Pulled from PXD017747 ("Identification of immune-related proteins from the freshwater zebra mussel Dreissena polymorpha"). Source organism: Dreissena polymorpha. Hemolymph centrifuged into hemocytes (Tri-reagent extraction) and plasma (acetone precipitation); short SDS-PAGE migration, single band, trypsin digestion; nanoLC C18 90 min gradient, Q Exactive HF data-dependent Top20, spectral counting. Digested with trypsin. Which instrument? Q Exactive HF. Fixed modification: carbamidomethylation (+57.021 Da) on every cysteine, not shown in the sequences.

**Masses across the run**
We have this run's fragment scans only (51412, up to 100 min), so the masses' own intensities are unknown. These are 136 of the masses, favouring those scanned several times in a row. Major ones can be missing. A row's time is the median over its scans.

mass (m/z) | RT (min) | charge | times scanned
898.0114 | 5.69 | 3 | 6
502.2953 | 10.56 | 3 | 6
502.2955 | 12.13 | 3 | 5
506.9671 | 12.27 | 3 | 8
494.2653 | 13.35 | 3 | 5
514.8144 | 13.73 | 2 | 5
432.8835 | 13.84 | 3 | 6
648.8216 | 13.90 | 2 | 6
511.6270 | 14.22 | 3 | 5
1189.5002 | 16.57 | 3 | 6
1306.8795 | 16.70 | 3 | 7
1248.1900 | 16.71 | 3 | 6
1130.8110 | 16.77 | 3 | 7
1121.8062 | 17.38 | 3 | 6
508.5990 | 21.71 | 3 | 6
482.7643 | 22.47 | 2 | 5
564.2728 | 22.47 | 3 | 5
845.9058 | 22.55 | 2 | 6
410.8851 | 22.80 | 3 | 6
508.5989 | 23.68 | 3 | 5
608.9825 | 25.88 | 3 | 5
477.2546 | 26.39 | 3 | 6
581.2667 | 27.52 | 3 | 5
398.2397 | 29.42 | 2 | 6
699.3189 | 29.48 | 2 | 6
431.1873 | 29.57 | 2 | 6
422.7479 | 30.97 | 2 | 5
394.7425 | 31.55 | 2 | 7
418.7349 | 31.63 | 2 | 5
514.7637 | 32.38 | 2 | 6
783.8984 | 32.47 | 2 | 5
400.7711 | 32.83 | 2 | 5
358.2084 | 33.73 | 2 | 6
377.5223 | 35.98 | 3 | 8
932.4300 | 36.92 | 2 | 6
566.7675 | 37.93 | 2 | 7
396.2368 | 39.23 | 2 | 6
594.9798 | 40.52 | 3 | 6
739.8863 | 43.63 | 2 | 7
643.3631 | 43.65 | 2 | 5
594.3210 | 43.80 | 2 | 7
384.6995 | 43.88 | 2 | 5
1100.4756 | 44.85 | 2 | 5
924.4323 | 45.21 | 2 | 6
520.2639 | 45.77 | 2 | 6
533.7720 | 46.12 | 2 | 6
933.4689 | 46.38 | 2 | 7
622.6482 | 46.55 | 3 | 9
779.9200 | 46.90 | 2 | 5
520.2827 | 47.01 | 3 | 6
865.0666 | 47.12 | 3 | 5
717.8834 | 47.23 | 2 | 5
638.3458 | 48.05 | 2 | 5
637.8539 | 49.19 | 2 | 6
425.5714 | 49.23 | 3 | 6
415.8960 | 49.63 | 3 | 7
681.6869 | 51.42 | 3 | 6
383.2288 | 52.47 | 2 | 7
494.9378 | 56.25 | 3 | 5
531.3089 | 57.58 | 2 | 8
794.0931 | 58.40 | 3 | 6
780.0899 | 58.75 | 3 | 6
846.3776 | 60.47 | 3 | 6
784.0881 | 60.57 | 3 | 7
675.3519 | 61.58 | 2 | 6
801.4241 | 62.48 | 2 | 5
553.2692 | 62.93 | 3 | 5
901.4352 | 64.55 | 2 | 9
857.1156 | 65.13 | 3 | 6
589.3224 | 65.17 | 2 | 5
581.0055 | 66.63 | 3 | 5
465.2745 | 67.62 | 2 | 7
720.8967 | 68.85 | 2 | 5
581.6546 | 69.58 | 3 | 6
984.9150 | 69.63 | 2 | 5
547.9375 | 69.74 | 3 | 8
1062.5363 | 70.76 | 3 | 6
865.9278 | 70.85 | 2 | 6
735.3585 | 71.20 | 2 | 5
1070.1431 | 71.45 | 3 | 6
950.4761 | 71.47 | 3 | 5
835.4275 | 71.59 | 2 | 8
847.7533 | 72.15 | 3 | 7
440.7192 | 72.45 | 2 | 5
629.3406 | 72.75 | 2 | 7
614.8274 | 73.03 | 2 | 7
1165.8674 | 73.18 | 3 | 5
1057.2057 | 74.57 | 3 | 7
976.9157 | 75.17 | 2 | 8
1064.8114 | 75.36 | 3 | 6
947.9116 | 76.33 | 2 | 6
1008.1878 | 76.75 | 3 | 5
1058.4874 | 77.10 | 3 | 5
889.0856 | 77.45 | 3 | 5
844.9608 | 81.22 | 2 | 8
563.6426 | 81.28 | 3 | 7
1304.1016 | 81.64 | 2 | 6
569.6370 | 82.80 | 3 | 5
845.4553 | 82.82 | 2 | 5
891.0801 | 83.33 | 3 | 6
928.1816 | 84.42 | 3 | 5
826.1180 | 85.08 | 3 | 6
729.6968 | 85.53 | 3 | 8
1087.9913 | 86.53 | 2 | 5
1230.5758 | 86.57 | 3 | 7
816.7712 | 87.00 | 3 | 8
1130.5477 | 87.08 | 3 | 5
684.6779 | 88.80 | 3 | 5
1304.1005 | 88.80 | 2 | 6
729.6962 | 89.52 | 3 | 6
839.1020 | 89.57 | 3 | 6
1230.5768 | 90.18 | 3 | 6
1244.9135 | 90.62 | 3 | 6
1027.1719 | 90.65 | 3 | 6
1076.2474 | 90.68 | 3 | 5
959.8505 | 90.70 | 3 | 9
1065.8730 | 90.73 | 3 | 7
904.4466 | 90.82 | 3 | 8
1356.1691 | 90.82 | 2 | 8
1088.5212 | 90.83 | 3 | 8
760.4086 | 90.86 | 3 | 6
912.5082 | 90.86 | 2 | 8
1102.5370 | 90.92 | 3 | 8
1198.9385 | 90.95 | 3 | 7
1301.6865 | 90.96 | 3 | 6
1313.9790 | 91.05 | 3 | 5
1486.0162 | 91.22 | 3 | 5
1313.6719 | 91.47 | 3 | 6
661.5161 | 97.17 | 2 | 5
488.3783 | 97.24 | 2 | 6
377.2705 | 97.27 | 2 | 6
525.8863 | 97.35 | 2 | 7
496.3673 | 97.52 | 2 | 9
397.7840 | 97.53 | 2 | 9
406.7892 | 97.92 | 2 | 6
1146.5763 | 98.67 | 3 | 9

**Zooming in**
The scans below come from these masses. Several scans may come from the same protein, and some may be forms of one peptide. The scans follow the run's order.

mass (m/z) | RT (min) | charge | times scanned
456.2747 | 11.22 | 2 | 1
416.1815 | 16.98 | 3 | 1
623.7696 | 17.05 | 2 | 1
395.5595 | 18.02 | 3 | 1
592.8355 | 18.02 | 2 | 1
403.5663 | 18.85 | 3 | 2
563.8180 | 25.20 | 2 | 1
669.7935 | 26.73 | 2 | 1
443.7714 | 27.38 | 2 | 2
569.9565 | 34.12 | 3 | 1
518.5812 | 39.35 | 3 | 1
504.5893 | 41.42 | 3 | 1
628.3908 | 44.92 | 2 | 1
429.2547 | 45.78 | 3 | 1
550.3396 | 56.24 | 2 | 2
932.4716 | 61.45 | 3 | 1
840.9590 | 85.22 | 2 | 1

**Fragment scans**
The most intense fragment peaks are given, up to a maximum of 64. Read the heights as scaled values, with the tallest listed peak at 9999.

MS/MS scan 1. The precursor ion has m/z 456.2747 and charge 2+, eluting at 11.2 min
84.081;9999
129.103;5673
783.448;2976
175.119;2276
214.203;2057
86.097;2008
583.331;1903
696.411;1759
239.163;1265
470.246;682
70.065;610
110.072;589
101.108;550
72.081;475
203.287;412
Rank 1: KSLLASHR
Confidence in the match: 0.99
Explained peaks: K-NH3 immonium 84.08, L/I immonium 86.10, a1+ 101.11, H immonium 110.07, y1+ 175.12, y4+ 470.25, y5+ 583.33, y6+ 696.41, y7+ 783.45

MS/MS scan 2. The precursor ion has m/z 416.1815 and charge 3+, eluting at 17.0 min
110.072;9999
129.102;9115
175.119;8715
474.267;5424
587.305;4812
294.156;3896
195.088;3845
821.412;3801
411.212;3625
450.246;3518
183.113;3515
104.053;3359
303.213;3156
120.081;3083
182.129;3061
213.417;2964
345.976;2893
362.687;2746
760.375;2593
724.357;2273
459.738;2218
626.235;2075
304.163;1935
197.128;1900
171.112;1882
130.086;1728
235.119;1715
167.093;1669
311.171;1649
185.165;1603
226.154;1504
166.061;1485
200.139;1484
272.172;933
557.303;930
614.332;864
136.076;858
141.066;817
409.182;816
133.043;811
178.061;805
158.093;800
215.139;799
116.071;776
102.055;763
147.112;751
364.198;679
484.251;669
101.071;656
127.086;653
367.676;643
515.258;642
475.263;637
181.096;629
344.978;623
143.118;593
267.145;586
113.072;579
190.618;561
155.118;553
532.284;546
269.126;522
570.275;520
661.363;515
Rank 1: GHVDCGM[Oxidation]GLER
Confidence in the match: 0.99
Explained peaks: E immonium 102.06, M immonium 104.05, H immonium 110.07, C(cam) immonium 133.04, y1-NH3+ 158.09, a2+ 167.09, y1+ 175.12, b2+ 195.09, b3+ 294.16, y2+ 304.16, b4+ 409.18, y4+ 474.27, y5-CH4SO+ 557.30, b6+ 626.24

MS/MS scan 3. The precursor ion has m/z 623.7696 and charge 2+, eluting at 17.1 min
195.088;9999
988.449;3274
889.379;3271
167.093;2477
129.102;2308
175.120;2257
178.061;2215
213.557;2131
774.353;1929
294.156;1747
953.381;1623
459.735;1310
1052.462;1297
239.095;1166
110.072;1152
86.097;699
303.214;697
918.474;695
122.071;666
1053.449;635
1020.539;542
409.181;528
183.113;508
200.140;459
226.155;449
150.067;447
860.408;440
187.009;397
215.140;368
The same neutral mass as scan 2, in a different charge state and at about the same time. Shared peaks include that scan's b2+, b3+, b4+ and y1+.
Rank 1: GHVDCGM[Oxidation]GLER
Confidence in the match: 0.90
Explained peaks: L/I immonium 86.10, H immonium 110.07, a2+ 167.09, y1+ 175.12, b2+ 195.09, b3+ 294.16, b4+ 409.18, y7-CH4SO+ 774.35, y8-CH4SO+ 889.38, y8+ 953.38, y9-CH4SO+ 988.45, y9+ 1052.46

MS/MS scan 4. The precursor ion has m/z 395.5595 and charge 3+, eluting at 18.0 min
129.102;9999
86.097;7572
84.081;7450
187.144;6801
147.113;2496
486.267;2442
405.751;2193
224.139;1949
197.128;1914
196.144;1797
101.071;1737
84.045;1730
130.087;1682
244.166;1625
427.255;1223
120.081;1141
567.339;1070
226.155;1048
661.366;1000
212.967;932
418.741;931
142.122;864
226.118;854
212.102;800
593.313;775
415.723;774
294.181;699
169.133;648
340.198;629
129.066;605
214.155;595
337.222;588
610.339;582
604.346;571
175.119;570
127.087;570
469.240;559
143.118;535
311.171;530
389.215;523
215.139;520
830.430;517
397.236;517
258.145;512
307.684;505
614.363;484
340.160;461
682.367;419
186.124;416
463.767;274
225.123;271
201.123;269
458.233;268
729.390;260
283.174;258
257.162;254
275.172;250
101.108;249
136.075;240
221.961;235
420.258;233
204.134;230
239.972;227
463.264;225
Rank 1: QLITDKPNQK
Confidence in the match: 0.99
Explained peaks: Q-NH3 immonium 84.05, K-NH3 immonium 84.08, L/I immonium 86.10, a1+ 101.07, K immonium 101.11, y1-H2O+ 129.10, y1-NH3+ 130.09, y1+ 147.11, a2+ 214.16, b2-H2O+ 224.14, b2-NH3+ 225.12, y2-H2O+ 257.16, y2-NH3+ 258.15, y2+ 275.17, y5++ 307.68, b3-H2O+ 337.22, int PNQ 340.16, y3+ 389.22, y7++ 415.72, y8-H2O++ 463.26, y4-NH3+ 469.24, y4+ 486.27, y5+ 614.36, y6+ 729.39, y7+ 830.43
Likely co-fragmented peptide: KGPGGVFK, charge 2, m/z 395.23; its peaks: b2+ 186.12, b3+ 283.17, y2+ 294.18, b4+ 340.20, y6+ 604.35, y7+ 661.37

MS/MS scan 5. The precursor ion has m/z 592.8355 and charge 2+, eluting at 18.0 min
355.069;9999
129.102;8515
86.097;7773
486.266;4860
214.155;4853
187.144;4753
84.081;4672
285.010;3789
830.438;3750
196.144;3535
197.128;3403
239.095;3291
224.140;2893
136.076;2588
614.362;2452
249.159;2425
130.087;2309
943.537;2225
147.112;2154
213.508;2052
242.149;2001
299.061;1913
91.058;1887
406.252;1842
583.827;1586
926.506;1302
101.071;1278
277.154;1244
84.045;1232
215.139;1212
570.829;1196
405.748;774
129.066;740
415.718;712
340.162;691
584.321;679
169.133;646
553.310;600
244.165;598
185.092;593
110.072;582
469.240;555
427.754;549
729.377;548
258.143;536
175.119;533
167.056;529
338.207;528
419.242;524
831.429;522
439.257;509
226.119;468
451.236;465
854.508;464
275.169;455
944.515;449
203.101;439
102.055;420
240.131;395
The same neutral mass as scan 4, at another charge and at about the same time. The peaks in common include that scan's y1+, y2+, y4+, y5+, y6+, y7+ and y7++.
Rank 1: QLITDKPNQK
Confidence in the match: 0.99
Explained peaks: Q-NH3 immonium 84.05, K-NH3 immonium 84.08, L/I immonium 86.10, a1+ 101.07, y1-H2O+ 129.10, y1-NH3+ 130.09, y1+ 147.11, a2+ 214.16, b2-H2O+ 224.14, b2+ 242.15, y2-NH3+ 258.14, y2+ 275.17, b3-NH3+ 338.21, int PNQ 340.16, y7++ 415.72, b4-NH3+ 439.26, y4-NH3+ 469.24, y4+ 486.27, p-H2O++ 583.83, p-NH3++ 584.32, y5+ 614.36, y6+ 729.38, y7+ 830.44, y8-NH3+ 926.51, y8+ 943.54

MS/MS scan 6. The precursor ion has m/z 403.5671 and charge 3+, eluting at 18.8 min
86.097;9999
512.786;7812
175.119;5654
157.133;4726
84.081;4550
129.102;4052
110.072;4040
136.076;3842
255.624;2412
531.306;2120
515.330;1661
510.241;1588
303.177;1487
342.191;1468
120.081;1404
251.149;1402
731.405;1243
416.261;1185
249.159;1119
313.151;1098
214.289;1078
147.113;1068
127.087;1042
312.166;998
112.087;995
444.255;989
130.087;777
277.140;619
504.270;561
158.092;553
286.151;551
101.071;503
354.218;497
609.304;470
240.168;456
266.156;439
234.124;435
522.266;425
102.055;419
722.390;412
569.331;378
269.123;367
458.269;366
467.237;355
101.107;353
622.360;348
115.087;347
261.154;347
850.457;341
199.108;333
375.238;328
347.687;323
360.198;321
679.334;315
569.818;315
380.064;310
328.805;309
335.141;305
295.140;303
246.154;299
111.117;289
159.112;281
Rank 1: ALHRTDVLQR
Confidence in the match: 0.99
Explained peaks: L/I immonium 86.10, Q immonium 101.07, H immonium 110.07, R-NH3 immonium 112.09, a2+ 157.13, y1-NH3+ 158.09, y1+ 175.12, int LH 251.15, y2-NH3+ 286.15, y2+ 303.18, y8+++ 342.19, b6++ 347.69, y3+ 416.26, y7++ 444.26, y8-NH3++ 504.27, int HRTD 510.24, y8++ 512.79, y4+ 515.33, y9++ 569.33, y6+ 731.41

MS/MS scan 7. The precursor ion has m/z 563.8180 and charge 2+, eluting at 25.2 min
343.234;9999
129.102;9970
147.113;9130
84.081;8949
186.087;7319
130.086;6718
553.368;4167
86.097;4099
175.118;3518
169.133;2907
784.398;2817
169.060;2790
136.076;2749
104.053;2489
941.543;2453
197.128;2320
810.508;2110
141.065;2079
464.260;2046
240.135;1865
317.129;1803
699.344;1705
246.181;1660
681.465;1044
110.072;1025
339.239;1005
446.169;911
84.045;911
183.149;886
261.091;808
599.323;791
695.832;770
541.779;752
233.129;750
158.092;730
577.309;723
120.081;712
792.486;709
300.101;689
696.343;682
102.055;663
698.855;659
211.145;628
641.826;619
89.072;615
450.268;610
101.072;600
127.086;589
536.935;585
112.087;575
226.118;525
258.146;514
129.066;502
Rank 1: ANMEKPIPVK
Confidence in the match: 0.99
Explained peaks: E-H2O immonium 84.05, K-NH3 immonium 84.08, L/I immonium 86.10, E immonium 102.06, M immonium 104.05, y1-H2O+ 129.10, y1-NH3+ 130.09, y1+ 147.11, a2+ 158.09, b2-NH3+ 169.06, int PV-CO 169.13, int PI-CO 183.15, b2+ 186.09, int PV 197.13, int PI 211.15, int EK-H2O 240.14, y2+ 246.18, int EK 258.15, int ME 261.09, b3-NH3+ 300.10, b3+ 317.13, int KPI 339.24, y3+ 343.23, b4+ 446.17, y5+ 553.37, y6+ 681.47, b7+ 784.40, y7+ 810.51, y8+ 941.54

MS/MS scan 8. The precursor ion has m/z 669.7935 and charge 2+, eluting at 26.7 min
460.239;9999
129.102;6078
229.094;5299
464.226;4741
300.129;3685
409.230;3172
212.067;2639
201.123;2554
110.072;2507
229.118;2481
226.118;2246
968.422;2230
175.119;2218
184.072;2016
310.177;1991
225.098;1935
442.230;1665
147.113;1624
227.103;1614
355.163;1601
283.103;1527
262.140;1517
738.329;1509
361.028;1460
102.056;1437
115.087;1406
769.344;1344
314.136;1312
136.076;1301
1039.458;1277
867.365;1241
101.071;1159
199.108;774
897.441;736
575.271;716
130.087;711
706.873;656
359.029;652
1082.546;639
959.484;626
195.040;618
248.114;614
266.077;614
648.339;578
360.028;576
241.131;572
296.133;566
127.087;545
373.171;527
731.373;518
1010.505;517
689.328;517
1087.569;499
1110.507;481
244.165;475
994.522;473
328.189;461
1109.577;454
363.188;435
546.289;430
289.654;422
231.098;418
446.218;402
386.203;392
Rank 1: NNAATEYDPTDK
Confidence in the match: 0.99
Explained peaks: E immonium 102.06, y1-H2O+ 129.10, y1-NH3+ 130.09, Y immonium 136.08, y1+ 147.11, b2-NH3+ 212.07, b2+ 229.09, y2+ 262.14, b3-NH3+ 283.10, b3+ 300.13, int DPT 314.14, y3+ 363.19, int AATE 373.17, y4-H2O+ 442.23, y4+ 460.24, y5+ 575.27, y6+ 738.33, y7+ 867.37, y8+ 968.42, y9+ 1039.46, y10+ 1110.51

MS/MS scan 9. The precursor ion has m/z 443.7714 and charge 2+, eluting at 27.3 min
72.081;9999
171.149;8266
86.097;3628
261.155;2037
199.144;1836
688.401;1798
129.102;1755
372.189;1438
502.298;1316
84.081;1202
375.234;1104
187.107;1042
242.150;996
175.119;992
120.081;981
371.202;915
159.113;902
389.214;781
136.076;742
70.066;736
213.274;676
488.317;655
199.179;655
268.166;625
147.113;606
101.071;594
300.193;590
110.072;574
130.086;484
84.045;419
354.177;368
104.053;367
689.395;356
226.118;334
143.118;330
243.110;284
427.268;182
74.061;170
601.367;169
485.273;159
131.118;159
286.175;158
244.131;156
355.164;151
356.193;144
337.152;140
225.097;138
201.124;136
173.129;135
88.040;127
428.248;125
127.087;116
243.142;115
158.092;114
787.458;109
Rank 1: VVSVIQNK
Confidence in the match: 0.99
Explained peaks: V immonium 72.08, Q-NH3 immonium 84.05, K-NH3 immonium 84.08, L/I immonium 86.10, Q immonium 101.07, y1-H2O+ 129.10, y1-NH3+ 130.09, y1+ 147.11, int VS-CO 159.11, a2+ 171.15, int VS 187.11, b2+ 199.14, int IQ 242.15, int QN 243.11, y4-NH3++ 243.14, y2-NH3+ 244.13, y2+ 261.16, b3-H2O+ 268.17, b3+ 286.18, int SVI 300.19, int IQN 356.19, y3-H2O+ 371.20, y3-NH3+ 372.19, y3+ 389.21, int SVIQ 428.25, y4-NH3+ 485.27, y4+ 502.30, y5+ 601.37, y6+ 688.40

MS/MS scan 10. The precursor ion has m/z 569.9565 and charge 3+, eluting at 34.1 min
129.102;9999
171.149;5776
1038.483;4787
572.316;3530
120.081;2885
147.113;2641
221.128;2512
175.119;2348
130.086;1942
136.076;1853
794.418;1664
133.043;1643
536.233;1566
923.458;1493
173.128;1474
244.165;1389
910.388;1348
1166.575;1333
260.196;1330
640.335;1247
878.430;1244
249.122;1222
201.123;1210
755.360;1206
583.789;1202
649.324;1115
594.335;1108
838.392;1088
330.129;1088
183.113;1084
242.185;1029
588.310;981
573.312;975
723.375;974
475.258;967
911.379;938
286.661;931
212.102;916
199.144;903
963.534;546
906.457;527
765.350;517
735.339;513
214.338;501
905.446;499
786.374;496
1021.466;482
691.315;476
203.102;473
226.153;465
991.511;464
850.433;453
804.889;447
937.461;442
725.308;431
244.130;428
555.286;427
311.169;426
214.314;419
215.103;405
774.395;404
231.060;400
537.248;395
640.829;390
Rank 1: VVDDLKDEAEQYRK
Confidence in the match: 0.99
Explained peaks: y1-H2O+ 129.10, y1-NH3+ 130.09, Y immonium 136.08, y1+ 147.11, a2+ 171.15, b2+ 199.14, int VDD 330.13, y9++ 583.79, y4+ 594.34, y10++ 640.34, y5+ 723.38, y12++ 755.36, y6+ 794.42, y13++ 804.89, y7-H2O+ 905.45, y7-H2O+ isotope 906.46, y7+ 923.46, y8-NH3+ 1021.47, y8+ 1038.48, y9+ 1166.58

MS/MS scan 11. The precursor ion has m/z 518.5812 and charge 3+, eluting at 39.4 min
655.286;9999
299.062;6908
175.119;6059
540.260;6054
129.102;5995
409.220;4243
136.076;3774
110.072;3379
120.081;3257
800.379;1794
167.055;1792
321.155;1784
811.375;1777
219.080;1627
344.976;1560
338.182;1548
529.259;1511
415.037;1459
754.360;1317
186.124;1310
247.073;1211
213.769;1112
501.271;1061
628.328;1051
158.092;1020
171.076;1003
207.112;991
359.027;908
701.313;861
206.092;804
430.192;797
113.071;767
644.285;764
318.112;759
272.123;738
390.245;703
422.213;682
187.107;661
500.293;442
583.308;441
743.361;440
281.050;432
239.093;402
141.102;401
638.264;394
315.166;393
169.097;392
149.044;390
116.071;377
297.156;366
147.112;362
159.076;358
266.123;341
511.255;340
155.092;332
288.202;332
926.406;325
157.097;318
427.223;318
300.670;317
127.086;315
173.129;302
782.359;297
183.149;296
Rank 1: VGKEDVDGVDMAYR
Confidence in the match: 0.99
Explained peaks: a2+ 129.10, Y immonium 136.08, b2+ 157.10, y1-NH3+ 158.09, y1+ 175.12, int GK 186.12, int DM-CO 219.08, int DM 247.07, int VDG 272.12, int GKE-H2O 297.16, int GKE 315.17, int DMA 318.11, y2-NH3+ 321.16, y2+ 338.18, y3+ 409.22, int GKED 430.19, b5-H2O+ 511.26, b5+ 529.26, y4+ 540.26, b6+ 628.33, y5-NH3+ 638.26, y5+ 655.29, b7+ 743.36, y6+ 754.36, b8-H2O+ 782.36, b8+ 800.38, y7+ 811.38, y8+ 926.41

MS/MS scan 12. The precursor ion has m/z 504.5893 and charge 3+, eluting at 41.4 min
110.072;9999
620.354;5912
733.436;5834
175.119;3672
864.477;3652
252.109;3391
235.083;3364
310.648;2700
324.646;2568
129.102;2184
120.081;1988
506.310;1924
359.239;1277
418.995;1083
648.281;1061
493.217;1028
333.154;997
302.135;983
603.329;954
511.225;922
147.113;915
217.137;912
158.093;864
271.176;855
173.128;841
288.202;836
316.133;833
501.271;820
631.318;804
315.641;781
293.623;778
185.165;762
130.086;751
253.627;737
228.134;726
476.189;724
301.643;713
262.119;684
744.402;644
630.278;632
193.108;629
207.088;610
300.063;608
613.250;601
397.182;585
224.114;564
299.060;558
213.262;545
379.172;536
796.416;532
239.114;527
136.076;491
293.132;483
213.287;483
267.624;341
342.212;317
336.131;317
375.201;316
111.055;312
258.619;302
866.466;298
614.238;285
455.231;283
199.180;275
Rank 1: NHTGTHMLNFALR
Confidence in the match: 0.99
Explained peaks: H immonium 110.07, F immonium 120.08, y1-NH3+ 158.09, y1+ 175.12, a2+ 224.11, int LN 228.13, b2-NH3+ 235.08, int HT 239.11, b2+ 252.11, int NF 262.12, y2-NH3+ 271.18, y2+ 288.20, b6-H2O++ 315.64, b6-NH3++ 316.13, b6++ 324.65, int NFA 333.15, b3-NH3+ 336.13, y3-NH3+ 342.21, y3+ 359.24, int LNF 375.20, int HTGT 397.18, b5-H2O+ 493.22, y8++ 501.27, y4+ 506.31, b5+ 511.23, y5-NH3+ 603.33, y5+ 620.35, b6-H2O+ 630.28, b6+ 648.28, y6+ 733.44, y7+ 864.48

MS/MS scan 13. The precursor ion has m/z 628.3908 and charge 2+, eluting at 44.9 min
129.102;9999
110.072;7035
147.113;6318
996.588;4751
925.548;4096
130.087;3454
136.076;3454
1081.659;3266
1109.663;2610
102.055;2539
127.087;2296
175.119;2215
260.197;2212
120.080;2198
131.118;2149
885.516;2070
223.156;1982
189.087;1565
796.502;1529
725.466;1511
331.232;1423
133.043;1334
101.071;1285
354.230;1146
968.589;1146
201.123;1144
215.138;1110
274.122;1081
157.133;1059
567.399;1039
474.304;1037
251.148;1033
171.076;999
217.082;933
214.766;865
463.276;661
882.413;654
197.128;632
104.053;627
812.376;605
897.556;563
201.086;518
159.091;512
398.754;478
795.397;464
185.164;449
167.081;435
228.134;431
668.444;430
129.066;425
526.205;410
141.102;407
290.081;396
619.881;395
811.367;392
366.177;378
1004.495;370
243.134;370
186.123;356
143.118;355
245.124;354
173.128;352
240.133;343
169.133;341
Rank 1: RIIAITGAEALK
Confidence in the match: 0.99
Explained peaks: E immonium 102.06, y1-H2O+ 129.10, y1-NH3+ 130.09, y1+ 147.11, y2+ 260.20, y3+ 331.23, b7-H2O++ 354.23, b8++ 398.75, b9++ 463.28, b5+ 567.40, p-NH3++ 619.88, b6+ 668.44, b7+ 725.47, b8+ 796.50, a9+ 897.56, b9+ 925.55, y10-H2O+ 968.59, b10+ 996.59, y11-H2O+ 1081.66, b11+ 1109.66

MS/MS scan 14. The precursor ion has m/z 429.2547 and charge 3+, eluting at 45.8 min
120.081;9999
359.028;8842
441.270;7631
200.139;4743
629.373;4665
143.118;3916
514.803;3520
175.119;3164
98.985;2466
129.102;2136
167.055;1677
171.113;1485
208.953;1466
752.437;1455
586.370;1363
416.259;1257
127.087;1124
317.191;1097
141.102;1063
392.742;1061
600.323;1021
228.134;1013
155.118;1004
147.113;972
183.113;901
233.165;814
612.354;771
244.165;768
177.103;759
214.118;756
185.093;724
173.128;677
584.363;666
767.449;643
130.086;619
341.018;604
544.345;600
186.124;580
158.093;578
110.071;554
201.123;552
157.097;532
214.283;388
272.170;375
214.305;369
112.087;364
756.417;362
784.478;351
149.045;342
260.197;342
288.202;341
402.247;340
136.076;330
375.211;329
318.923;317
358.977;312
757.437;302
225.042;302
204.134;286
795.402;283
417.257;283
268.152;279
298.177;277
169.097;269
Rank 1: FRAPQVGLVAAR as its M+1 isotope
Confidence in the match: 0.75
Also possible: something else 0.25
Explained peaks: R-NH3 immonium 112.09, F immonium 120.08, y1-NH3+ 158.09, y1+ 175.12, y3+ 317.19, b3+ 375.21, y4+ 416.26, y6+ 586.37, b5+ 600.32, b7+ 756.42

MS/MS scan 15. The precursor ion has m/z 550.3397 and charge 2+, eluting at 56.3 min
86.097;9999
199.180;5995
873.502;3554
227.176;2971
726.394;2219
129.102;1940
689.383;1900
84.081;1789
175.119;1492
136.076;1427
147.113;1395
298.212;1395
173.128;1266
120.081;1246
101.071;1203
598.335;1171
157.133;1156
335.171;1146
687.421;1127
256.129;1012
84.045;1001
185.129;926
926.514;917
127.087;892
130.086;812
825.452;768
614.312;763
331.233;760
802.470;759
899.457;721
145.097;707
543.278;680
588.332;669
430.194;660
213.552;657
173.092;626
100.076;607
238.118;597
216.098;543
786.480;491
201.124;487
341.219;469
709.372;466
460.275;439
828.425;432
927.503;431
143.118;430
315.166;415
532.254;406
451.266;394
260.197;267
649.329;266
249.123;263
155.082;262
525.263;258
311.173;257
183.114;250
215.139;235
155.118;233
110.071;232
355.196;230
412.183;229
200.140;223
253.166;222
Relative to scan 13, the neutral mass is about 156.10 Da lighter. Recurring here: scan 13's y1+, y2+ and y3+.
Rank 1: IIAITGAEALK
Confidence in the match: 0.99
Explained peaks: E-H2O immonium 84.05, K-NH3 immonium 84.08, L/I immonium 86.10, y1-H2O+ 129.10, y1-NH3+ 130.09, y1+ 147.11, int IA-CO 157.13, int IA 185.13, a2+ 199.18, int IT 215.14, b2+ 227.18, y2+ 260.20, b3+ 298.21, y3+ 331.23, y4+ 460.28, y6+ 588.33, y7+ 689.38, y8+ 802.47, y9+ 873.50

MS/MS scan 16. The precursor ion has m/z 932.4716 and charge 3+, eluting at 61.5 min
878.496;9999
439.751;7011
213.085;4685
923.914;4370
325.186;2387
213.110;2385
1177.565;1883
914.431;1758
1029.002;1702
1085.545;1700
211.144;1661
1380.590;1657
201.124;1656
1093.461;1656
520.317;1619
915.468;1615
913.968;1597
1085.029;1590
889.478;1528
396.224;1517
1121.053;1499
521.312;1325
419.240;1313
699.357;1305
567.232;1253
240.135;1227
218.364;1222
Rank 1: SAAPLNALNDSLNDKEFDPLAEHRR as its M+2 isotope
Confidence in the match: 0.60
Also possible: something else 0.40
Explained peaks: int AAP 240.14, int PLN 325.19, int APLN 396.22, y7++ 439.75, y11++ 699.36, y7+ 878.50, y15++ 913.97, y18++ 1085.03, y20++ 1177.57

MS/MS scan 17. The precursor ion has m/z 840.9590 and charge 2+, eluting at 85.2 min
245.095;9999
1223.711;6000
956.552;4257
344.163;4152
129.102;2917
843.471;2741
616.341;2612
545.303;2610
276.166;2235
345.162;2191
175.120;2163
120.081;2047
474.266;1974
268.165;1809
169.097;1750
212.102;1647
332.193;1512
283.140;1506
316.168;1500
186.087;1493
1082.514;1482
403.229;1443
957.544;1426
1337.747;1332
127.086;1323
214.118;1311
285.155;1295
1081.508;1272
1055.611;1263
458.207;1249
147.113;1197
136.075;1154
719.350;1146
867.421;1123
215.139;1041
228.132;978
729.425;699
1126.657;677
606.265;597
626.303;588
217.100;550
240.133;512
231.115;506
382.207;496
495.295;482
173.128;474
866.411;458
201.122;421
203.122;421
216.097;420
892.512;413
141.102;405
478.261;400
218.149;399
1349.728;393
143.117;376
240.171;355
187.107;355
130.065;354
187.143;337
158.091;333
Rank 1: [Acetyl]-AMVNPAVLNLAAAANAK
Confidence in the match: 0.99
Explained peaks: y1-H2O+ 129.10, int PA-CO 141.10, y1+ 147.11, int AN-CO 158.09, int PA 169.10, int AN 186.09, y2-NH3+ 201.12, int MV-CO 203.12, int NP 212.10, int VN 214.12, a2+ 217.10, y2+ 218.15, int LN 228.13, int MV 231.12, b2+ 245.10, int PAV 268.17, int NPA 283.14, int AAAA 285.16, a3+ 316.17, y3+ 332.19, b3+ 344.16, int MVN 345.16, int VNPA 382.21, y4+ 403.23, b4+ 458.21, y5+ 474.27, int PAVLN 495.30, y6+ 545.30, y7+ 616.34, y8+ 729.43, y9+ 843.47, y10+ 956.55, y11+ 1055.61, y12+ 1126.66, y13+ 1223.71, y14+ 1337.75, b14+ 1349.73

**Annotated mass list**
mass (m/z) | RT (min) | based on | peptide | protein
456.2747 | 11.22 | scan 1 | KSLLASHR | Ribosomal protein L3 (A0A9D4LP06)
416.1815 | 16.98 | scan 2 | GHVDCGM[Oxidation]GLER | Alanine--tRNA ligase (A0A9D4DV47)
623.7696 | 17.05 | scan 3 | GHVDCGM[Oxidation]GLER | Alanine--tRNA ligase (A0A9D4DV47)
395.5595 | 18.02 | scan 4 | QLITDKPNQK | Alanine--tRNA ligase (A0A9D4DV47)
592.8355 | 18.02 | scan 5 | QLITDKPNQK | Alanine--tRNA ligase (A0A9D4DV47)
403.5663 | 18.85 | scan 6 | ALHRTDVLQR | Alanine--tRNA ligase (A0A9D4DV47)
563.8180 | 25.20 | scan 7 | ANMEKPIPVK | Ribosomal protein L3 (A0A9D4LP06)
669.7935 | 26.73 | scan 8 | NNAATEYDPTDK | Ribosomal protein L3 (A0A9D4LP06)
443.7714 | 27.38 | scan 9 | VVSVIQNK | Alanine--tRNA ligase (A0A9D4DV47)
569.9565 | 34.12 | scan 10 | VVDDLKDEAEQYRK | TOG domain-containing protein (A0A9D4HG22)
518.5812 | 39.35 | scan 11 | VGKEDVDGVDMAYR | Alanine--tRNA ligase (A0A9D4DV47)
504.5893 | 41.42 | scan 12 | NHTGTHMLNFALR | Alanine--tRNA ligase (A0A9D4DV47)
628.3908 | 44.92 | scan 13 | RIIAITGAEALK | Alanine--tRNA ligase (A0A9D4DV47)
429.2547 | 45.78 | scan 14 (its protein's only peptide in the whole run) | FRAPQVGLVAAR as its M+1 isotope (uncertain) | Uncharacterized protein (A0A9D3YB05), if the peptide is right (rests on one peptide)
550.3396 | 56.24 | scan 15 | IIAITGAEALK | Alanine--tRNA ligase (A0A9D4DV47)
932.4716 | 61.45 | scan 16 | SAAPLNALNDSLNDKEFDPLAEHRR as its M+2 isotope (uncertain) | TOG domain-containing protein (A0A9D4HG22), if the peptide is right
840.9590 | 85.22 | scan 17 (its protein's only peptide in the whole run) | [Acetyl]-AMVNPAVLNLAAAANAK | C3H1-type domain-containing protein (A0A9D4JD66) (rests on one peptide)

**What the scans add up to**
- Scans 1, 7 and 8: 3 peptides of Ribosomal protein L3 (DPMN_024036, A0A9D4LP06). These scans cover residues 199-208, 301-312 and 349-356 of its 403 residues.
- Scans 2, 3, 4, 5, 6, 9, 11, 12, 13 and 15: 8 peptides of Alanine--tRNA ligase (DPMN_169393, A0A9D4DV47). These scans cover residues 76-94, 123-136, 441-453, 588-609 and 688-697 of its 805 residues.